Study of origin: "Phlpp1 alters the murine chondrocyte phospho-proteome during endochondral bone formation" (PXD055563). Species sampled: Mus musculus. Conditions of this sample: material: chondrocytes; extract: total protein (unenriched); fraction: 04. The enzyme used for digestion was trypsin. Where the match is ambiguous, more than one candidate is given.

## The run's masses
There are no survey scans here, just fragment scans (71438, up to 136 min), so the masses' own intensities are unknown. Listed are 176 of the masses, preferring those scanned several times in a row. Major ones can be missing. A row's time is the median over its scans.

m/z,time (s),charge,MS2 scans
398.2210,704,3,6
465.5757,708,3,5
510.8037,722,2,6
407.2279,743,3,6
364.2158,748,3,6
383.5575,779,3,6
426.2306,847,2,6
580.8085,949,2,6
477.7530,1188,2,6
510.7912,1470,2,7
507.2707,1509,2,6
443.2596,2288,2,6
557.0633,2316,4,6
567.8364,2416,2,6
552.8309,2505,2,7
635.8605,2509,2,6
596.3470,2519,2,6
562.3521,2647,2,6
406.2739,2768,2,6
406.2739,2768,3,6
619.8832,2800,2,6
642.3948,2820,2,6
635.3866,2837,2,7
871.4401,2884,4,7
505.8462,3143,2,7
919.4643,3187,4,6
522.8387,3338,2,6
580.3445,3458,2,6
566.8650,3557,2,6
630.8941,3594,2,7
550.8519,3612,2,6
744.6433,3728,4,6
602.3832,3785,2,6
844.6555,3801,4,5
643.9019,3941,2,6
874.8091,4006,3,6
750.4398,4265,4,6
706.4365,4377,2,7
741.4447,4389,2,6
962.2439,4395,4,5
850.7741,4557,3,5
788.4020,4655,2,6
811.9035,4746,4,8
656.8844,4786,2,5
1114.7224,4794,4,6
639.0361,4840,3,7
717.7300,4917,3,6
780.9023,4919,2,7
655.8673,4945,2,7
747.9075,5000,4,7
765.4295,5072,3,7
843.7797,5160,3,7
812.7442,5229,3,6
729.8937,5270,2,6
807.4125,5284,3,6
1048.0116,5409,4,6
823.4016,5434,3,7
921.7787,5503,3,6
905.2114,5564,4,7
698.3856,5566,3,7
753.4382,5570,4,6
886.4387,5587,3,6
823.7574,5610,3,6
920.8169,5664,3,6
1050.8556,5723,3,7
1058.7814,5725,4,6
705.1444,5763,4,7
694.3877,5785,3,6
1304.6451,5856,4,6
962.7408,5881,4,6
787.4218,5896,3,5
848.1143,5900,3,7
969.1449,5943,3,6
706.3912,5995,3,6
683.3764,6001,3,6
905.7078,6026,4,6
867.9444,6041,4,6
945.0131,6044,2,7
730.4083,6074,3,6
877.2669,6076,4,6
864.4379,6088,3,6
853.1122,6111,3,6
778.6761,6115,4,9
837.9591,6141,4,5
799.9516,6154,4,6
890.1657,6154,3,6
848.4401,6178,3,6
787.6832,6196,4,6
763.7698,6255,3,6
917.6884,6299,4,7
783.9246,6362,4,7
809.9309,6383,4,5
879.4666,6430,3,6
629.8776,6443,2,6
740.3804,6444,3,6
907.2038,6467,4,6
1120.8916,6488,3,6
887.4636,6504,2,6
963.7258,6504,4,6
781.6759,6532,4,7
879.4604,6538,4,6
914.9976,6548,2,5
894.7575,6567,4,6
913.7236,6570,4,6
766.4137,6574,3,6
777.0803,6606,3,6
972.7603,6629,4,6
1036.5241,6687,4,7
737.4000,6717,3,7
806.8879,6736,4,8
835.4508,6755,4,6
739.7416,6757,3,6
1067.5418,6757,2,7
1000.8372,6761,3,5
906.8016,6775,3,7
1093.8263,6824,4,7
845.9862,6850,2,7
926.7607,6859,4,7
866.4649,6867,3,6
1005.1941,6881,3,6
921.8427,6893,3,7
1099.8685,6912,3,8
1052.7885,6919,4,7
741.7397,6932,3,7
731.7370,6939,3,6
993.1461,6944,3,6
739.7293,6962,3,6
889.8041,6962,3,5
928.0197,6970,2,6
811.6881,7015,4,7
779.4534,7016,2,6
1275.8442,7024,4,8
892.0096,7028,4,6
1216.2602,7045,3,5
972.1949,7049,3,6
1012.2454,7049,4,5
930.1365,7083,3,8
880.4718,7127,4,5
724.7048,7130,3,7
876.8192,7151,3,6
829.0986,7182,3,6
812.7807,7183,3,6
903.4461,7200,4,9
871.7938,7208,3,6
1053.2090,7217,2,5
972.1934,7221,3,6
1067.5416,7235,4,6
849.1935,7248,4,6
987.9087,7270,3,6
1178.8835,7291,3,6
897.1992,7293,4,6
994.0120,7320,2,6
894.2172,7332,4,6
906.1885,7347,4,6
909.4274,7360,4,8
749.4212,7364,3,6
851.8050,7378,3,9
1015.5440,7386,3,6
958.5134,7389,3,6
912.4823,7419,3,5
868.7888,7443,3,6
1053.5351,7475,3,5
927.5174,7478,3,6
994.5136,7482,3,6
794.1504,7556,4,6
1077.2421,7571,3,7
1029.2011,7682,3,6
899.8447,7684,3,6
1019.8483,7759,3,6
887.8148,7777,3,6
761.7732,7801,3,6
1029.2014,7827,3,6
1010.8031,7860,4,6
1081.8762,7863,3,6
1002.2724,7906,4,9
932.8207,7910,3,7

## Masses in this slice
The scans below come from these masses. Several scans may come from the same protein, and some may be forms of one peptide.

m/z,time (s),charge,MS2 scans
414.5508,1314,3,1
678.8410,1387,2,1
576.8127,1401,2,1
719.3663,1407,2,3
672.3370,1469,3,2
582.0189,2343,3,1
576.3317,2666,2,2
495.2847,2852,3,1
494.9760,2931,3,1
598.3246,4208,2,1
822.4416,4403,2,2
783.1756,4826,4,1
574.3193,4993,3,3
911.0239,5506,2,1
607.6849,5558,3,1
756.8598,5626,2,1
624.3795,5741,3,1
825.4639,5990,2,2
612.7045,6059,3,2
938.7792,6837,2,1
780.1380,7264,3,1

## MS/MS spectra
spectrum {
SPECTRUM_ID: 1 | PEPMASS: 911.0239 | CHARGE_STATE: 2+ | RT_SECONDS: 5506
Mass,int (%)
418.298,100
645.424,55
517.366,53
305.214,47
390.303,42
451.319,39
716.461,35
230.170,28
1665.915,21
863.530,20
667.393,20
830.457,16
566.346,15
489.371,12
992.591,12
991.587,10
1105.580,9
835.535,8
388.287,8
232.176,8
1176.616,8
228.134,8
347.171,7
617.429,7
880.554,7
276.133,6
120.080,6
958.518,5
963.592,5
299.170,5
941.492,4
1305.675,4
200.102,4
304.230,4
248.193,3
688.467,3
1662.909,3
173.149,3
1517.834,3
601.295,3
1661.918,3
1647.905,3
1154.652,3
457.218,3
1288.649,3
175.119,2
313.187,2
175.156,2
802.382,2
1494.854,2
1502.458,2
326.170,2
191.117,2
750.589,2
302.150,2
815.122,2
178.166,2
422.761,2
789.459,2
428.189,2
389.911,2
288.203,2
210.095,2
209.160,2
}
Assignment: [TMTpro]-LVQAFQYTDK[TMTpro] [near certain, 99%]
Labelled peaks: 451.319: y1 | 566.346: y2 | 667.393: y3 | 830.457: y4 | 958.518: y5 | 1105.580: y6 | 1176.616: y7 | 418.298: b1 | 517.366: b2 | 645.424: b3 | 716.461: b4 | 863.530: b5 | 991.587: b6 | 1154.652: b7 | 941.492: y5-17 | 390.303: a1 | 489.371: a2 | 617.429: a3 | 688.467: a4 | 835.535: a5 | 963.592: a6 | 200.102: QA internal | 228.134: VQ internal | 276.133: FQ internal | 299.170: VQA internal | 347.171: QAF internal | 120.080: Imm-F | 305.214: whole tag | 992.591: b6 isotope

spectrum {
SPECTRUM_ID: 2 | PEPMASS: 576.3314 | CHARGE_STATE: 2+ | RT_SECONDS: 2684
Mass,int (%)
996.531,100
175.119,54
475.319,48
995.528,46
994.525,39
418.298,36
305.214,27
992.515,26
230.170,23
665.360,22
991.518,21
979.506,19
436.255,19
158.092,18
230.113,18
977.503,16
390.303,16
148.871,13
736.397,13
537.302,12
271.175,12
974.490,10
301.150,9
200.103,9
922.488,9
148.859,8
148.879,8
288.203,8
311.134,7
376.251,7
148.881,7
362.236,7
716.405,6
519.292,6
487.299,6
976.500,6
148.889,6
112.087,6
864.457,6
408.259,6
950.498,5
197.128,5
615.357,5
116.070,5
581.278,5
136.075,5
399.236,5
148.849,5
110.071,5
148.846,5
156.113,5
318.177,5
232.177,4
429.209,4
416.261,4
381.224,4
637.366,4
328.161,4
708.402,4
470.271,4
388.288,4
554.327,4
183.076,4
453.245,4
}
Assignment: [TMTpro]-MTQAQLR [near certain, 99%]
Labelled peaks: 175.119: y1 | 288.203: y2 | 416.261: y3 | 487.299: y4 | 615.357: y5 | 716.405: y6 | 436.255: b1 | 537.302: b2 | 665.360: b3 | 736.397: b4 | 864.457: b5 | 158.092: y1-17 | 271.175: y2-17 | 399.236: y3-17 | 470.271: y4-17 | 519.292: b2-18 | 408.259: a1 | 637.366: a3 | 708.402: a4 | 301.150: TQA internal | 328.161: QAQ internal | 429.209: TQAQ internal | 112.087: Imm-R-17 | 305.214: whole tag

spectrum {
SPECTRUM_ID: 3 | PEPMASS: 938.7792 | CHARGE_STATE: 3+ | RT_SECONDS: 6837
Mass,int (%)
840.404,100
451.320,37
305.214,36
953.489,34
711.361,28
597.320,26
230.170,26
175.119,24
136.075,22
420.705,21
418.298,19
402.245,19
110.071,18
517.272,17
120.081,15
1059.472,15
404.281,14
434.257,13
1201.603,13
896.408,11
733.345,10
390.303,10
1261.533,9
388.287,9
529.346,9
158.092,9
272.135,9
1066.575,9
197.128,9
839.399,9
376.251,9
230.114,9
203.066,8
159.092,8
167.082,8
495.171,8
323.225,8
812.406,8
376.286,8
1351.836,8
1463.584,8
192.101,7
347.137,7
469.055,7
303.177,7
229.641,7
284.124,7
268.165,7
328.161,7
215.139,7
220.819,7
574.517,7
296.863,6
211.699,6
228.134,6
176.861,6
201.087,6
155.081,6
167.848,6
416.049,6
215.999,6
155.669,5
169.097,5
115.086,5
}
Assignment: [TMTpro]-EYNELLTAISDSDYYTDDINR [near certain, 99%]
Labelled peaks: 175.119: y1 | 402.245: y3 | 517.272: y4 | 733.345: y6 | 896.408: y7 | 1059.472: y8 | 1261.533: y10 | 1463.584: y12 | 434.257: b1 | 597.320: b2 | 711.361: b3 | 840.404: b4 | 953.489: b5 | 1066.575: b6 | 158.092: y1-17 | 272.135: y2-17 | 812.406: a4 | 197.128: LT-18 internal | 203.066: SD internal | 215.139: LT internal | 228.134: IN internal | 495.171: YTDD internal | 136.075: Imm-Y | 305.214: whole tag

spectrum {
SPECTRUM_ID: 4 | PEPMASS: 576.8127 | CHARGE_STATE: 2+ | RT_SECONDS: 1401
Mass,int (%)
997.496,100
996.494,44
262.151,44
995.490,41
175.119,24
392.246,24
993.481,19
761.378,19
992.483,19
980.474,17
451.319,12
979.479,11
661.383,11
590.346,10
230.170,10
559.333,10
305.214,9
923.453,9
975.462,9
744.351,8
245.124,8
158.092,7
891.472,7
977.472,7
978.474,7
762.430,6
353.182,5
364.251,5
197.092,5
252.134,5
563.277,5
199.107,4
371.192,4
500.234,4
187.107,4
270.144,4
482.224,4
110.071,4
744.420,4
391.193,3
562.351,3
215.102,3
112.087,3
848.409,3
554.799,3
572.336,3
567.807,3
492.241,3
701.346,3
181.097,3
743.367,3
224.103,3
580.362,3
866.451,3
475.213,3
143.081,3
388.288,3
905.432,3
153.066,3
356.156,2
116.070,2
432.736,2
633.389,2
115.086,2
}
Assignment: [TMTpro]-SPTATESR [near certain, 99%]
Labelled peaks: 175.119: y1 | 262.151: y2 | 391.193: y3 | 492.241: y4 | 563.277: y5 | 761.378: y7 | 392.246: b1 | 590.346: b3 | 661.383: b4 | 762.430: b5 | 891.472: b6 | 158.092: y1-17 | 245.124: y2-17 | 475.213: y4-17 | 743.367: y7-18 | 744.351: y7-17 | 572.336: b3-18 | 744.420: b5-18 | 364.251: a1 | 562.351: a3 | 633.389: a4 | 567.807: prec-18^2+ | 252.134: PTA-18 internal | 270.144: PTA internal | 371.192: PTAT internal | 500.234: PTATE internal | 112.087: Imm-R-17 | 305.214: whole tag

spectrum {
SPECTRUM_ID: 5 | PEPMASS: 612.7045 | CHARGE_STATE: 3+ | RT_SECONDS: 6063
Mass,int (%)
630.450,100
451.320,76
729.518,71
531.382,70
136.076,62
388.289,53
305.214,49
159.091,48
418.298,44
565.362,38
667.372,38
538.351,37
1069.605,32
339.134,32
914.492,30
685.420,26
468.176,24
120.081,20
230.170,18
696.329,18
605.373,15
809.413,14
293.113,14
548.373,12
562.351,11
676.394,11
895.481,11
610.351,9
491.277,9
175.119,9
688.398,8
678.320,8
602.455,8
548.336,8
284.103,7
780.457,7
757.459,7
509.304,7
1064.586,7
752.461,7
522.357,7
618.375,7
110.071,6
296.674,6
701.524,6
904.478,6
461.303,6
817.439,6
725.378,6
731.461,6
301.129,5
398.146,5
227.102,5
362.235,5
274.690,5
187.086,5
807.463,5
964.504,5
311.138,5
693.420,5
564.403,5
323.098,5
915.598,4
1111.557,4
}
Assignment: [TMTpro]-LLVVWNNQNK[TMTpro] [near certain, 99%]
Labelled peaks: 451.320: y1 | 565.362: y2 | 693.420: y3 | 807.463: y4 | 418.298: b1 | 531.382: b2 | 630.450: b3 | 729.518: b4 | 915.598: b5 | 548.336: y2-17 | 676.394: y3-17 | 904.478: y5-17 | 602.455: a3 | 701.524: a4 | 301.129: WN internal | 159.091: Imm-W | 305.214: whole tag

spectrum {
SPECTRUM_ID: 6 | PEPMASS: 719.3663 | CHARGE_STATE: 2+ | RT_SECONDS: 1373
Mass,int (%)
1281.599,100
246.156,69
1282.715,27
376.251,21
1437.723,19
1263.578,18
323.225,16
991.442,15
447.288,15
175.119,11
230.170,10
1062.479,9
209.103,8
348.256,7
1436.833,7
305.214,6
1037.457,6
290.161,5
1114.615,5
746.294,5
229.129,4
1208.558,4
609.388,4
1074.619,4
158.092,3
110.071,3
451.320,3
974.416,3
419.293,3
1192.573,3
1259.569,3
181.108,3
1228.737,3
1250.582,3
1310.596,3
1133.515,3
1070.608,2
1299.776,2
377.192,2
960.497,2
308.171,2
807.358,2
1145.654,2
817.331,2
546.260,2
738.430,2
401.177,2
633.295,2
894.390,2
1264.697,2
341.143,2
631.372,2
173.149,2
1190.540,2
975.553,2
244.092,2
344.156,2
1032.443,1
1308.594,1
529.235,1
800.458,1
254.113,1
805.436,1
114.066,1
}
Assignment: [TMTpro]-AAPSSSSGAGDAR [near certain, 99%]
Labelled peaks: 175.119: y1 | 246.156: y2 | 546.260: y6 | 633.295: y7 | 807.358: y9 | 894.390: y10 | 991.442: y11 | 1062.479: y12 | 376.251: b1 | 447.288: b2 | 631.372: b4 | 805.436: b6 | 1192.573: b11 | 158.092: y1-17 | 229.129: y2-17 | 344.156: y3-17 | 401.177: y4-17 | 529.235: y6-17 | 974.416: y11-17 | 348.256: a1 | 419.293: a2 | 1437.723: prec | 244.092: AGD internal | 305.214: whole tag

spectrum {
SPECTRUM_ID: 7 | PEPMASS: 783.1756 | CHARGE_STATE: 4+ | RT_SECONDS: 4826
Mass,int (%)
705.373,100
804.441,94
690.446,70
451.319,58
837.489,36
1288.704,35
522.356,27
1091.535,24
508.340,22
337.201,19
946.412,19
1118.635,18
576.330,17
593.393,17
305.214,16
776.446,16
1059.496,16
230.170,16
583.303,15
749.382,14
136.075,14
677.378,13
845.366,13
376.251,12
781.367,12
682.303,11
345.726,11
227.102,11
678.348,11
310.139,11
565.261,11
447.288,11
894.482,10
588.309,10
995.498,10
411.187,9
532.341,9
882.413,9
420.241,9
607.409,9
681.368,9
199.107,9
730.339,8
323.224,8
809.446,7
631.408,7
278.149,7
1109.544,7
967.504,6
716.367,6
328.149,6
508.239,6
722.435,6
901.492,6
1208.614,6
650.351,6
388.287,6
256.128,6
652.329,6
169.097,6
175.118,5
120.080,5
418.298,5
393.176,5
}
Assignment: [TMTpro]-AAEEVPPPSEGLASTATVPETTPAAK[TMTpro] [very likely, 90%]
Labelled peaks: 451.319: y1 | 522.356: y2 | 593.393: y3 | 690.446: y4 | 345.726: y4^2+ | 1118.635: y8 | 376.251: b1 | 447.288: b2 | 576.330: b3 | 705.373: b4 | 804.441: b5 | 901.492: b6 | 677.378: a4 | 776.446: a5 | 169.097: PA internal | 199.107: TP internal | 227.102: PE internal | 310.139: PET-18 internal | 328.149: PET internal | 411.187: PPSE internal | 508.239: PPPSE internal | 565.261: PPPSEG internal | 305.214: whole tag

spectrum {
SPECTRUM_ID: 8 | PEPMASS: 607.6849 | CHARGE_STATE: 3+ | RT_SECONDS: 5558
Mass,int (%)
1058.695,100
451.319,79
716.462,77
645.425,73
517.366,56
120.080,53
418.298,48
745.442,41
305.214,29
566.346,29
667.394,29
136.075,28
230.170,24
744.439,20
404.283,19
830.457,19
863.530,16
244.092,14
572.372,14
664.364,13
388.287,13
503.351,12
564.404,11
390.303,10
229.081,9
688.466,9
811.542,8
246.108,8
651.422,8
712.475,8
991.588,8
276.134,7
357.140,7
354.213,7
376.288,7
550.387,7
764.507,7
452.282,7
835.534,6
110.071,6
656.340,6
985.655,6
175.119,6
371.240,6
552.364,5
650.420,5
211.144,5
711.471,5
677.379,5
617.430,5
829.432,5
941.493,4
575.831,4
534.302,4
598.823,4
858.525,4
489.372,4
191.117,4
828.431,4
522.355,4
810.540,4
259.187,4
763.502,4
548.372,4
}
Same neutral mass as scan 1, in a different charge state. The peaks in common include that scan's b3, b4, b5, b6, y1, y2, y3 and y4.
Assignment: [TMTpro]-LVQAFQYTDK[TMTpro] [near certain, 99%]
Labelled peaks: 451.319: y1 | 566.346: y2 | 667.394: y3 | 830.457: y4 | 418.298: b1 | 517.366: b2 | 645.425: b3 | 716.462: b4 | 863.530: b5 | 991.588: b6 | 941.493: y5-17 | 390.303: a1 | 489.372: a2 | 617.430: a3 | 688.466: a4 | 835.534: a5 | 276.134: FQ internal | 120.080: Imm-F | 136.075: Imm-Y | 305.214: whole tag

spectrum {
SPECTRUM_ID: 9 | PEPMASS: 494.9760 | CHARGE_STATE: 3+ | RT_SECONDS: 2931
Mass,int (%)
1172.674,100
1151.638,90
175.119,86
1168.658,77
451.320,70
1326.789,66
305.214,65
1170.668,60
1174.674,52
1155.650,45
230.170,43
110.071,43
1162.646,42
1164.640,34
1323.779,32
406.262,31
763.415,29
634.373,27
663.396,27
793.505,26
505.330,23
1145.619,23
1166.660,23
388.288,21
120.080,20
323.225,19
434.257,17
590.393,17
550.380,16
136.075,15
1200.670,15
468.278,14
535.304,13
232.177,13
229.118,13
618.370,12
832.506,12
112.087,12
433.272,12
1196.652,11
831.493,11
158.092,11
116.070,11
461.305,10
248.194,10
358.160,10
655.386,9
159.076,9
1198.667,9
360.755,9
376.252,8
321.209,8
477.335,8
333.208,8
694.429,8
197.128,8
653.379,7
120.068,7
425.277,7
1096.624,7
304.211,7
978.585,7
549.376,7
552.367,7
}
Assignment: [TMTpro]-TVEEIK[TMTpro]R [near certain, 99%]
Labelled peaks: 175.119: y1 | 304.211: y2^2+ | 360.755: y3^2+ | 425.277: y4^2+ | 978.585: y5 | 406.262: b1 | 505.330: b2 | 634.373: b3 | 763.415: b4 | 158.092: y1-17 | 590.393: y2-17 | 477.335: a2 | 112.087: Imm-R-17 | 305.214: whole tag

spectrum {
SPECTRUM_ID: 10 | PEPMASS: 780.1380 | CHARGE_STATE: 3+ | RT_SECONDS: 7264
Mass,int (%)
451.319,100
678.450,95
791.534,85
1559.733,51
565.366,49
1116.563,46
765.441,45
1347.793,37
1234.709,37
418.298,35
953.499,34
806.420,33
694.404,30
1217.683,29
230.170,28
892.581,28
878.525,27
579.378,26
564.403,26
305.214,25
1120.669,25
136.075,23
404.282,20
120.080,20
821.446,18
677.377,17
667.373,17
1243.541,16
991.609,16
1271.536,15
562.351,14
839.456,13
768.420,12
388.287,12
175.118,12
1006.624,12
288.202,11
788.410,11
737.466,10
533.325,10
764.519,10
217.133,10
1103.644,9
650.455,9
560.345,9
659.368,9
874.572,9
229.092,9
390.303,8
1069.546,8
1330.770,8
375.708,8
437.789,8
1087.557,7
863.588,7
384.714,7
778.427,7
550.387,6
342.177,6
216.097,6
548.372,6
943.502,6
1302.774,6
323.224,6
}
Assignment: [TMTpro]-IFLLTNNNLLLADQK[TMTpro] [near certain, 99%]
Labelled peaks: 451.319: y1 | 579.378: y2 | 694.404: y3 | 765.441: y4 | 878.525: y5 | 991.609: y6 | 418.298: b1 | 565.366: b2 | 678.450: b3 | 791.534: b4 | 892.581: b5 | 1006.624: b6 | 1120.669: b7 | 1234.709: b8 | 1347.793: b9 | 562.351: y2-17 | 677.377: y3-17 | 874.572: b5-18 | 1103.644: b7-17 | 1217.683: b8-17 | 1330.770: b9-17 | 390.303: a1 | 650.455: a3 | 216.097: TN internal | 229.092: NN internal | 342.177: NNL internal | 120.080: Imm-F | 305.214: whole tag
Probably co-isolated: [TMTpro]-YGAATANYMEVVSLLK[TMTpro]/3 at m/z 780.10, with 564.403: y2 | 667.373: b4 | 764.519: y4 | 768.420: b5 | 839.456: b6 | 863.588: y5 | 953.499: b7 | 1116.563: b8

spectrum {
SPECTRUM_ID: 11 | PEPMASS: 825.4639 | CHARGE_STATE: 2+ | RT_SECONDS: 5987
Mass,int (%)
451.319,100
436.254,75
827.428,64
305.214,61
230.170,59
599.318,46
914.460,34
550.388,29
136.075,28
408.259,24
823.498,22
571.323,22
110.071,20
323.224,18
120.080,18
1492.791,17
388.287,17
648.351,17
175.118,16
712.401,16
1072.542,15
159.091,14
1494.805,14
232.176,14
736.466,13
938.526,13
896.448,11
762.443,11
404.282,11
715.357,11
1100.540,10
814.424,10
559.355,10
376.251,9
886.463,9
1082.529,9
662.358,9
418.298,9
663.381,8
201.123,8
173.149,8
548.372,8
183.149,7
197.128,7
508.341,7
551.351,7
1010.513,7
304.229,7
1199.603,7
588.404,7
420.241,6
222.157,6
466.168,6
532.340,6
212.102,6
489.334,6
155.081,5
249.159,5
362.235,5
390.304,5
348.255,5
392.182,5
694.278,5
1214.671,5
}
Assignment: [TMTpro]-MYIDSWVK[TMTpro] [near certain, 99%]
Labelled peaks: 451.319: y1 | 550.388: y2 | 736.466: y3 | 823.498: y4 | 938.526: y5 | 1214.671: y7 | 436.254: b1 | 599.318: b2 | 712.401: b3 | 827.428: b4 | 914.460: b5 | 1100.540: b6 | 1199.603: b7 | 896.448: b5-18 | 1082.529: b6-18 | 408.259: a1 | 571.323: a2 | 886.463: a5 | 1072.542: a6 | 392.182: YID internal | 136.075: Imm-Y | 159.091: Imm-W | 305.214: whole tag

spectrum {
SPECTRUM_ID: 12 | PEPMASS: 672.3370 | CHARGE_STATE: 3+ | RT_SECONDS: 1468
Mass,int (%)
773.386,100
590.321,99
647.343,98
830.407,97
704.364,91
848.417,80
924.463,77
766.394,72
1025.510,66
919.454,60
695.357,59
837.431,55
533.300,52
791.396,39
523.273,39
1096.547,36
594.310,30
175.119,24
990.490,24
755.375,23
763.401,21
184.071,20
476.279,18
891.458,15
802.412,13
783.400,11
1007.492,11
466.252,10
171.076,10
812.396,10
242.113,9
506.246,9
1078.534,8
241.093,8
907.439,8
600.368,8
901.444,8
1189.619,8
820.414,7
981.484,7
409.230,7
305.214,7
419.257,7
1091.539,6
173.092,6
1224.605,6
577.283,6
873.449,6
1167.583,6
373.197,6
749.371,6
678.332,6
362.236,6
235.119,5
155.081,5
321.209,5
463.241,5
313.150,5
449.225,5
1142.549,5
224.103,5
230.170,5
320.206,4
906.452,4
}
Assignment: [TMTpro]-GGGGGGGSGAATSAATAGGPHR [near certain, 99%]
Labelled peaks: 175.119: y1 | 409.230: y3 | 466.252: y4 | 523.273: y5 | 594.310: y6 | 695.357: y7 | 766.394: y8 | 837.431: y9 | 924.463: y10 | 1025.510: y11 | 1096.547: y12 | 1167.583: y13 | 1224.605: y14 | 362.236: b1 | 419.257: b2 | 476.279: b3 | 533.300: b4 | 590.321: b5 | 647.343: b6 | 704.364: b7 | 791.396: b8 | 848.417: b9 | 919.454: b10 | 990.490: b11 | 1091.539: b12 | 449.225: y4-17 | 506.246: y5-17 | 577.283: y6-17 | 678.332: y7-17 | 749.371: y8-17 | 906.452: y10-18 | 907.439: y10-17 | 1007.492: y11-18 | 1078.534: y12-18 | 773.386: b8-18 | 830.407: b9-18 | 901.444: b10-18 | 763.401: a8 | 891.458: a10 | 155.081: GP internal | 173.092: AT internal | 235.119: PH internal | 305.214: whole tag

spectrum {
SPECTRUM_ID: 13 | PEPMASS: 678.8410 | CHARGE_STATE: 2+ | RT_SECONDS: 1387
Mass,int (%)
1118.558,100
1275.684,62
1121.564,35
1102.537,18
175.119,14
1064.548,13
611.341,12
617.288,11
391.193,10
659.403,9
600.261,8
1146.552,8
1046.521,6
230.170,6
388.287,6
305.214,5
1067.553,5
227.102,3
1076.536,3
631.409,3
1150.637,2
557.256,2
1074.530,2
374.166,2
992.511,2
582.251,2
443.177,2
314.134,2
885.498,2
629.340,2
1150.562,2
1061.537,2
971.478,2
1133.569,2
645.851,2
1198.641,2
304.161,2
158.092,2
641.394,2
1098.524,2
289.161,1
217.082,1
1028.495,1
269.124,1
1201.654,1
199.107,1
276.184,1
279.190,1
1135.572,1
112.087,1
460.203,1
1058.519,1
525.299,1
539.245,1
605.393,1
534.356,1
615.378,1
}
Assignment: unassigned

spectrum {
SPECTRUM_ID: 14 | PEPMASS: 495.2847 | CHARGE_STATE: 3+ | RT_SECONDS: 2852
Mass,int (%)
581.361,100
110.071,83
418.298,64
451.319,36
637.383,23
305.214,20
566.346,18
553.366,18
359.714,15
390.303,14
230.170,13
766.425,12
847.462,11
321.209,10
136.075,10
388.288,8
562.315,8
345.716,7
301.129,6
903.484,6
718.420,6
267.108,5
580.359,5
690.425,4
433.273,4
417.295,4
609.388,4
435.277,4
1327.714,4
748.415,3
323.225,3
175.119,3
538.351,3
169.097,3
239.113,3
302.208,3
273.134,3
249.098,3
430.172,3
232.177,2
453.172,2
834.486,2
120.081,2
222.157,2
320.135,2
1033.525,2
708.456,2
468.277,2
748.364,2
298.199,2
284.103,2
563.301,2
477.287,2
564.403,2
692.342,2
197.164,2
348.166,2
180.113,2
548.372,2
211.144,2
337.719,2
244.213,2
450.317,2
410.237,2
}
Assignment: [TMTpro]-LYHEADK[TMTpro] [near certain, 99%]
Labelled peaks: 451.319: y1 | 566.346: y2 | 637.383: y3 | 766.425: y4 | 903.484: y5 | 418.298: b1 | 581.361: b2 | 718.420: b3 | 359.714: b3^2+ | 847.462: b4 | 1033.525: b6 | 748.415: y4-18 | 390.303: a1 | 553.366: a2 | 690.425: a3 | 239.113: HE-28 internal | 249.098: HE-18 internal | 267.108: HE internal | 273.134: YH-28 internal | 301.129: YH internal | 430.172: YHE internal | 453.172: HEAD internal | 110.071: Imm-H | 136.075: Imm-Y | 305.214: whole tag

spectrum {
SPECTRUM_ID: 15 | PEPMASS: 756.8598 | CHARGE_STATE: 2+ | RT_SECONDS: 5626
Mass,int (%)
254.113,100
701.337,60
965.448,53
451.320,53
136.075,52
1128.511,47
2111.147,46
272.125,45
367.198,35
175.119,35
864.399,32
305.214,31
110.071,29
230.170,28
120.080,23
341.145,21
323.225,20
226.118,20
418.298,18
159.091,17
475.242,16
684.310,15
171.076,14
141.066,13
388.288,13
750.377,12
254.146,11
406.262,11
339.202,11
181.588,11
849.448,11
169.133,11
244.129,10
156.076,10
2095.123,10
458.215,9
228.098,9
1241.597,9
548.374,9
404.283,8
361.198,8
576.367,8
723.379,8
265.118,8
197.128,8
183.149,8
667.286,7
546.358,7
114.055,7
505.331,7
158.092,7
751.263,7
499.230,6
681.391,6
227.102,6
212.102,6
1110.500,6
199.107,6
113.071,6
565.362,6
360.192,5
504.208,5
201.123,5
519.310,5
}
Assignment: none found

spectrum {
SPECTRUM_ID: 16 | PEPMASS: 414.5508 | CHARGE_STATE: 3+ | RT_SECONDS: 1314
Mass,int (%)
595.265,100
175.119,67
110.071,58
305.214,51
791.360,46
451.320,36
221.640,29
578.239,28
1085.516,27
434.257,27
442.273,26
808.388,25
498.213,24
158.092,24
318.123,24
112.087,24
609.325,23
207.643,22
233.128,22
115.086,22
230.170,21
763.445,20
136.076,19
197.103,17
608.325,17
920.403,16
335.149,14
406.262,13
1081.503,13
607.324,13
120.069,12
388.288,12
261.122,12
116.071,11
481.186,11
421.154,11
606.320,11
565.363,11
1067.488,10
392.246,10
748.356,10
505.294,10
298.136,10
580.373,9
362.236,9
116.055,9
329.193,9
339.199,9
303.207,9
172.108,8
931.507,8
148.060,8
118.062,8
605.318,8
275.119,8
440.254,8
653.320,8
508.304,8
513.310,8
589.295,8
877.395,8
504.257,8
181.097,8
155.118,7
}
Assignment: [TMTpro]-EGRPYC[Carbamidomethyl]R [near certain, 99%]
Labelled peaks: 175.119: y1 | 335.149: y2 | 498.213: y3 | 595.265: y4 | 298.136: y4^2+ | 808.388: y6 | 434.257: b1 | 158.092: y1-17 | 318.123: y2-17 | 481.186: y3-17 | 578.239: y4-17 | 791.360: y6-17 | 406.262: a1 | 421.154: PYC[Carbamidomethyl] internal | 112.087: Imm-R-17 | 136.076: Imm-Y | 305.214: whole tag

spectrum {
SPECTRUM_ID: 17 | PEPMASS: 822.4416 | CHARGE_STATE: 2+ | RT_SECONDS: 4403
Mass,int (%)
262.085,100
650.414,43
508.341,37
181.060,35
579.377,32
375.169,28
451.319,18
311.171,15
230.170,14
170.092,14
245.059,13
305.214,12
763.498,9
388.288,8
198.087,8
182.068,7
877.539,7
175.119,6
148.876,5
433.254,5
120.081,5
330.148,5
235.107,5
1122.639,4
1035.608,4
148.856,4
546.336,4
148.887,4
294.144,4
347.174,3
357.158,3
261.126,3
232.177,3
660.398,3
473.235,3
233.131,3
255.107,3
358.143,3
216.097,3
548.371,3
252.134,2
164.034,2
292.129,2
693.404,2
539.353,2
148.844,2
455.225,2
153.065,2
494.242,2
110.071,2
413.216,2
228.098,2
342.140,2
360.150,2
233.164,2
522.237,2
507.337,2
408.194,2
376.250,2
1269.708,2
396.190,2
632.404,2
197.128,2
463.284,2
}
Assignment: NM[Oxidation]LFSGTNIAAGK[TMTpro] [near certain, 99%]
Labelled peaks: 451.319: y1 | 508.341: y2 | 579.377: y3 | 650.414: y4 | 763.498: y5 | 877.539: y6 | 1035.608: y8 | 1122.639: y9 | 1269.708: y10 | 262.085: b2 | 375.169: b3 | 522.237: b4 | 632.404: y4-18 | 198.087: b2-64 | 245.059: b2-17 | 311.171: b3-64 | 357.158: b3-18 | 358.143: b3-17 | 347.174: a3 | 494.242: a4 | 216.097: TN internal | 233.131: M[Oxidation]L-28 internal | 235.107: FS internal | 261.126: M[Oxidation]L internal | 292.129: FSG internal | 360.150: SGTN internal | 408.194: M[Oxidation]LF internal | 120.081: Imm-F | 305.214: whole tag

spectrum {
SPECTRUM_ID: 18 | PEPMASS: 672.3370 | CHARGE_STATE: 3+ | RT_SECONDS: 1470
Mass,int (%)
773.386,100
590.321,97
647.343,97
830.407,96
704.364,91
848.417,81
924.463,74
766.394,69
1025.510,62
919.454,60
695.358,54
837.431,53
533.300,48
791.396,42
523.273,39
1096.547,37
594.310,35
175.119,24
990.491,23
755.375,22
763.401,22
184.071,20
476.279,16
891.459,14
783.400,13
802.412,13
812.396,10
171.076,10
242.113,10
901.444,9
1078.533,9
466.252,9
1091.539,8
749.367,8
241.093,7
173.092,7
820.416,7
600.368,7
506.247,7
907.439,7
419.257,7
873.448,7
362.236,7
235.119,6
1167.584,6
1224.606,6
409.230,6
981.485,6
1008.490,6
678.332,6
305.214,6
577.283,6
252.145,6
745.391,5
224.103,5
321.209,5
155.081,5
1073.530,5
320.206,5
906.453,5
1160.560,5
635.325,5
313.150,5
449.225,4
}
Same precursor as scan 12 and at about the same time. Shared peaks include that scan's y7, y8, y9, y10, y11, y12, y13 and y14.
Assignment: [TMTpro]-GGGGGGGSGAATSAATAGGPHR [near certain, 99%]
Labelled peaks: 175.119: y1 | 409.230: y3 | 466.252: y4 | 523.273: y5 | 594.310: y6 | 695.358: y7 | 766.394: y8 | 837.431: y9 | 924.463: y10 | 1025.510: y11 | 1096.547: y12 | 1167.584: y13 | 1224.606: y14 | 362.236: b1 | 419.257: b2 | 476.279: b3 | 533.300: b4 | 590.321: b5 | 647.343: b6 | 704.364: b7 | 791.396: b8 | 848.417: b9 | 919.454: b10 | 990.491: b11 | 1091.539: b12 | 449.225: y4-17 | 506.247: y5-17 | 577.283: y6-17 | 678.332: y7-17 | 749.367: y8-17 | 906.453: y10-18 | 907.439: y10-17 | 1008.490: y11-17 | 1078.533: y12-18 | 773.386: b8-18 | 830.407: b9-18 | 901.444: b10-18 | 1073.530: b12-18 | 1160.560: b13-18 | 763.401: a8 | 891.459: a10 | 155.081: GP internal | 173.092: AT internal | 235.119: PH internal | 305.214: whole tag

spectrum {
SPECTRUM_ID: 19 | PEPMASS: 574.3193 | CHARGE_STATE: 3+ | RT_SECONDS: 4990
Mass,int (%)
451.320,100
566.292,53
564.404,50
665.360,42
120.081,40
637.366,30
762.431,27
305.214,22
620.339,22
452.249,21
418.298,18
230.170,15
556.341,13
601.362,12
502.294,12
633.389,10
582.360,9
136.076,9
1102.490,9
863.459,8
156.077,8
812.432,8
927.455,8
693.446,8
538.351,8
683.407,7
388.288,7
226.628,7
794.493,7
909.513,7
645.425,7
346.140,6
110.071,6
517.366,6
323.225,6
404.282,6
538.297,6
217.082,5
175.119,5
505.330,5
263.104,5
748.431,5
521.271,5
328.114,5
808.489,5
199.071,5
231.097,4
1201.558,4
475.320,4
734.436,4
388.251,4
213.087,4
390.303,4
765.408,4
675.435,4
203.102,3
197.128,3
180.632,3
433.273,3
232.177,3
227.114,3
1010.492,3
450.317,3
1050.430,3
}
Assignment: [TMTpro]-M[Oxidation]NVFDTELK[TMTpro] [near certain, 99%]
Labelled peaks: 451.320: y1 | 564.404: y2 | 693.446: y3 | 794.493: y4 | 909.513: y5 | 452.249: b1 | 566.292: b2 | 665.360: b3 | 812.432: b4 | 927.455: b5 | 675.435: y3-18 | 502.294: b2-64 | 601.362: b3-64 | 748.431: b4-64 | 863.459: b5-64 | 1010.492: b6-18 | 538.297: a2 | 637.366: a3 | 199.071: DT-18 internal | 203.102: TE-28 internal | 213.087: TE-18 internal | 217.082: DT internal | 231.097: TE internal | 263.104: FD internal | 120.081: Imm-F | 305.214: whole tag

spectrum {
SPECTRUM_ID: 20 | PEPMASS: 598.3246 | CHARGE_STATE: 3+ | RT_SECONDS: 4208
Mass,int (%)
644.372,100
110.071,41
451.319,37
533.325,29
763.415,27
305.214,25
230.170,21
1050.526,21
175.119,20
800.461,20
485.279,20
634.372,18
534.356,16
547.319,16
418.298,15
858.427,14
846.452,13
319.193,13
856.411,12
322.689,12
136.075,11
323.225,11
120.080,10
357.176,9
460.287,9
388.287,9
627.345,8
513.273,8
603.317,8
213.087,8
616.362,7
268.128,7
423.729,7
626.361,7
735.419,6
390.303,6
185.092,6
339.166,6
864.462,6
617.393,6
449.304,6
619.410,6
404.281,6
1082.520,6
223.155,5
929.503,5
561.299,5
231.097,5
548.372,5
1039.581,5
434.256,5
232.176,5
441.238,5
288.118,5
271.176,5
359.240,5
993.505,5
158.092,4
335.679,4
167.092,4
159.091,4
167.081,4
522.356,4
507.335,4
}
Assignment: [TMTpro]-LDTETEGVPSTAIR [near certain, 99%]
Labelled peaks: 175.119: y1 | 359.240: y3 | 460.287: y4 | 547.319: y5 | 644.372: y6 | 322.689: y6^2+ | 800.461: y8 | 929.503: y9 | 418.298: b1 | 533.325: b2 | 634.372: b3 | 763.415: b4 | 864.462: b5 | 993.505: b6 | 1050.526: b7 | 158.092: y1-17 | 271.176: y2-17 | 626.361: y6-18 | 627.345: y6-17 | 616.362: b3-18 | 846.452: b5-18 | 390.303: a1 | 735.419: a4 | 167.081: PS-18 internal | 185.092: PS internal | 213.087: TE-18 internal | 231.097: TE internal | 288.118: TEG internal | 357.176: PSTA internal | 305.214: whole tag

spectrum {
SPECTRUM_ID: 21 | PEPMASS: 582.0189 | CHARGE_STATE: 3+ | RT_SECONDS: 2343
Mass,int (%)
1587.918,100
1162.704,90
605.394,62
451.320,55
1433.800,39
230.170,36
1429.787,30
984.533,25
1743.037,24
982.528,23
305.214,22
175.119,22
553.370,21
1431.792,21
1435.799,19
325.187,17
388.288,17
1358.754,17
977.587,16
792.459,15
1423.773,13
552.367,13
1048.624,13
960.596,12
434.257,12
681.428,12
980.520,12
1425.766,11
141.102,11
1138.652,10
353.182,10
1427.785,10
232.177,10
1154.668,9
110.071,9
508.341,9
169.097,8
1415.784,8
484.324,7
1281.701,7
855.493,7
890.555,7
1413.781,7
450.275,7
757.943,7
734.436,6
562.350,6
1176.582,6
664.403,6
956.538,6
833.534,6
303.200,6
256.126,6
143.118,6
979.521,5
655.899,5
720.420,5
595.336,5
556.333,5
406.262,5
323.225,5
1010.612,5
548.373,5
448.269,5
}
Assignment: [TMTpro]-EGSK[TMTpro]EPGK[TMTpro] [near certain, 99%]
Labelled peaks: 451.320: y1 | 508.341: y2 | 605.394: y3 | 303.200: y3^2+ | 734.436: y4 | 655.899: y7^2+ | 434.257: b1 | 1010.612: b4 | 406.262: a1 | 305.214: whole tag

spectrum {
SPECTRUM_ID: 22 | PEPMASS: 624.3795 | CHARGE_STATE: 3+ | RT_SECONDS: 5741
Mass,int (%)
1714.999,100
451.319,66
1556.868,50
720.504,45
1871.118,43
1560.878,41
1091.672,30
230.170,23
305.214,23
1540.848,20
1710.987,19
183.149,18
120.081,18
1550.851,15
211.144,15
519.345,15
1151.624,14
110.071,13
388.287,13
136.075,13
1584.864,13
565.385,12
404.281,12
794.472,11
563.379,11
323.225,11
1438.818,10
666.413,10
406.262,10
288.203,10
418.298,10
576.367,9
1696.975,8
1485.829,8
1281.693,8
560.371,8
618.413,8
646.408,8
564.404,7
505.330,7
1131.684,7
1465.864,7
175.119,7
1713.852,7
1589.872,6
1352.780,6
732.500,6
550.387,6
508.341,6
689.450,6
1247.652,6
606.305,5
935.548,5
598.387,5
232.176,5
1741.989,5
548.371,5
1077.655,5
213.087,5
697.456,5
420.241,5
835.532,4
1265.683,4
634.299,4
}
Assignment: [TMTpro]-TLFQLEDLRK[TMTpro] [near certain, 99%]
Labelled peaks: 451.319: y1 | 720.504: y3 | 835.532: y4 | 1077.655: y6 | 1352.780: y8 | 1465.864: y9 | 406.262: b1 | 519.345: b2 | 666.413: b3 | 794.472: b4 | 1151.624: b7 | 1871.118: prec | 120.081: Imm-F | 305.214: whole tag

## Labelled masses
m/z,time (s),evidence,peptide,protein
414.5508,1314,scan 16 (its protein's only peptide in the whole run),[TMTpro]-EGRPYC[Carbamidomethyl]R,Tgfb1i1 (rests on one peptide)
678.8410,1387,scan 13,unlabelled,-
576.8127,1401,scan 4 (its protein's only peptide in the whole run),[TMTpro]-SPTATESR,Flcn (rests on one peptide)
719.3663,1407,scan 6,[TMTpro]-AAPSSSSGAGDAR,Lpcat1
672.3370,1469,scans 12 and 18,[TMTpro]-GGGGGGGSGAATSAATAGGPHR,Ifrd1
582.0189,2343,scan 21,[TMTpro]-EGSK[TMTpro]EPGK[TMTpro],Polr1d
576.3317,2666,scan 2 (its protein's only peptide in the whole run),[TMTpro]-MTQAQLR,Nrf1 (rests on one peptide)
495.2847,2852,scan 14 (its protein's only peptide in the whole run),[TMTpro]-LYHEADK[TMTpro],Tiprl (rests on one peptide)
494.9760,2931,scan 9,[TMTpro]-TVEEIK[TMTpro]R,Lpcat1
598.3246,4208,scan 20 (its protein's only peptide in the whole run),[TMTpro]-LDTETEGVPSTAIR,Cdk2 (rests on one peptide)
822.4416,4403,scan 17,NM[Oxidation]LFSGTNIAAGK[TMTpro],Atp2a2 (or a close relative)
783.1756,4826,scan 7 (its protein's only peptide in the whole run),[TMTpro]-AAEEVPPPSEGLASTATVPETTPAAK[TMTpro],Casc3 (rests on one peptide)
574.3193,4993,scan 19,[TMTpro]-M[Oxidation]NVFDTELK[TMTpro],Atp2a2
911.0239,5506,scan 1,[TMTpro]-LVQAFQYTDK[TMTpro],Prdx4
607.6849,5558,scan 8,[TMTpro]-LVQAFQYTDK[TMTpro],Prdx4
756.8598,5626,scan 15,unlabelled,-
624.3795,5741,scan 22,[TMTpro]-TLFQLEDLRK[TMTpro],Myo1b
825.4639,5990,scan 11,[TMTpro]-MYIDSWVK[TMTpro],Ifrd1
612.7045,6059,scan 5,[TMTpro]-LLVVWNNQNK[TMTpro],Ext2
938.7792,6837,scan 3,[TMTpro]-EYNELLTAISDSDYYTDDINR,Ext2
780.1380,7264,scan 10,[TMTpro]-IFLLTNNNLLLADQK[TMTpro],Myo1b

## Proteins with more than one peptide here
- Scans 3 and 5: 2 peptides of Exostosin-2 (Ext2, P70428). These scans cover residues 129-149 and 485-494 of its 718 residues.
- Scans 6 and 9: 2 peptides of Lysophosphatidylcholine acyltransferase 1 (Lpcat1, Q3TFD2). These scans cover residues 10-22 and 186-192 of its 534 residues.
- Scans 10 and 22: 2 peptides of Unconventional myosin-Ib (Myo1b, P46735). These scans cover residues 692-701 and 978-992 of its 1107 residues.
- Scans 11, 12 and 18: 2 peptides of Interferon-related developmental regulator 1 (Ifrd1, P19182). These scans cover residues 13-34 and 361-368 of its 449 residues.
- Scans 17 and 19: 2 peptides of Sarcoplasmic/endoplasmic reticulum calcium ATPase 2 (Atp2a2, O55143). These scans cover residues 206-218 and 452-460 of its 1044 residues. 1 of the peptides could also come from a close relative.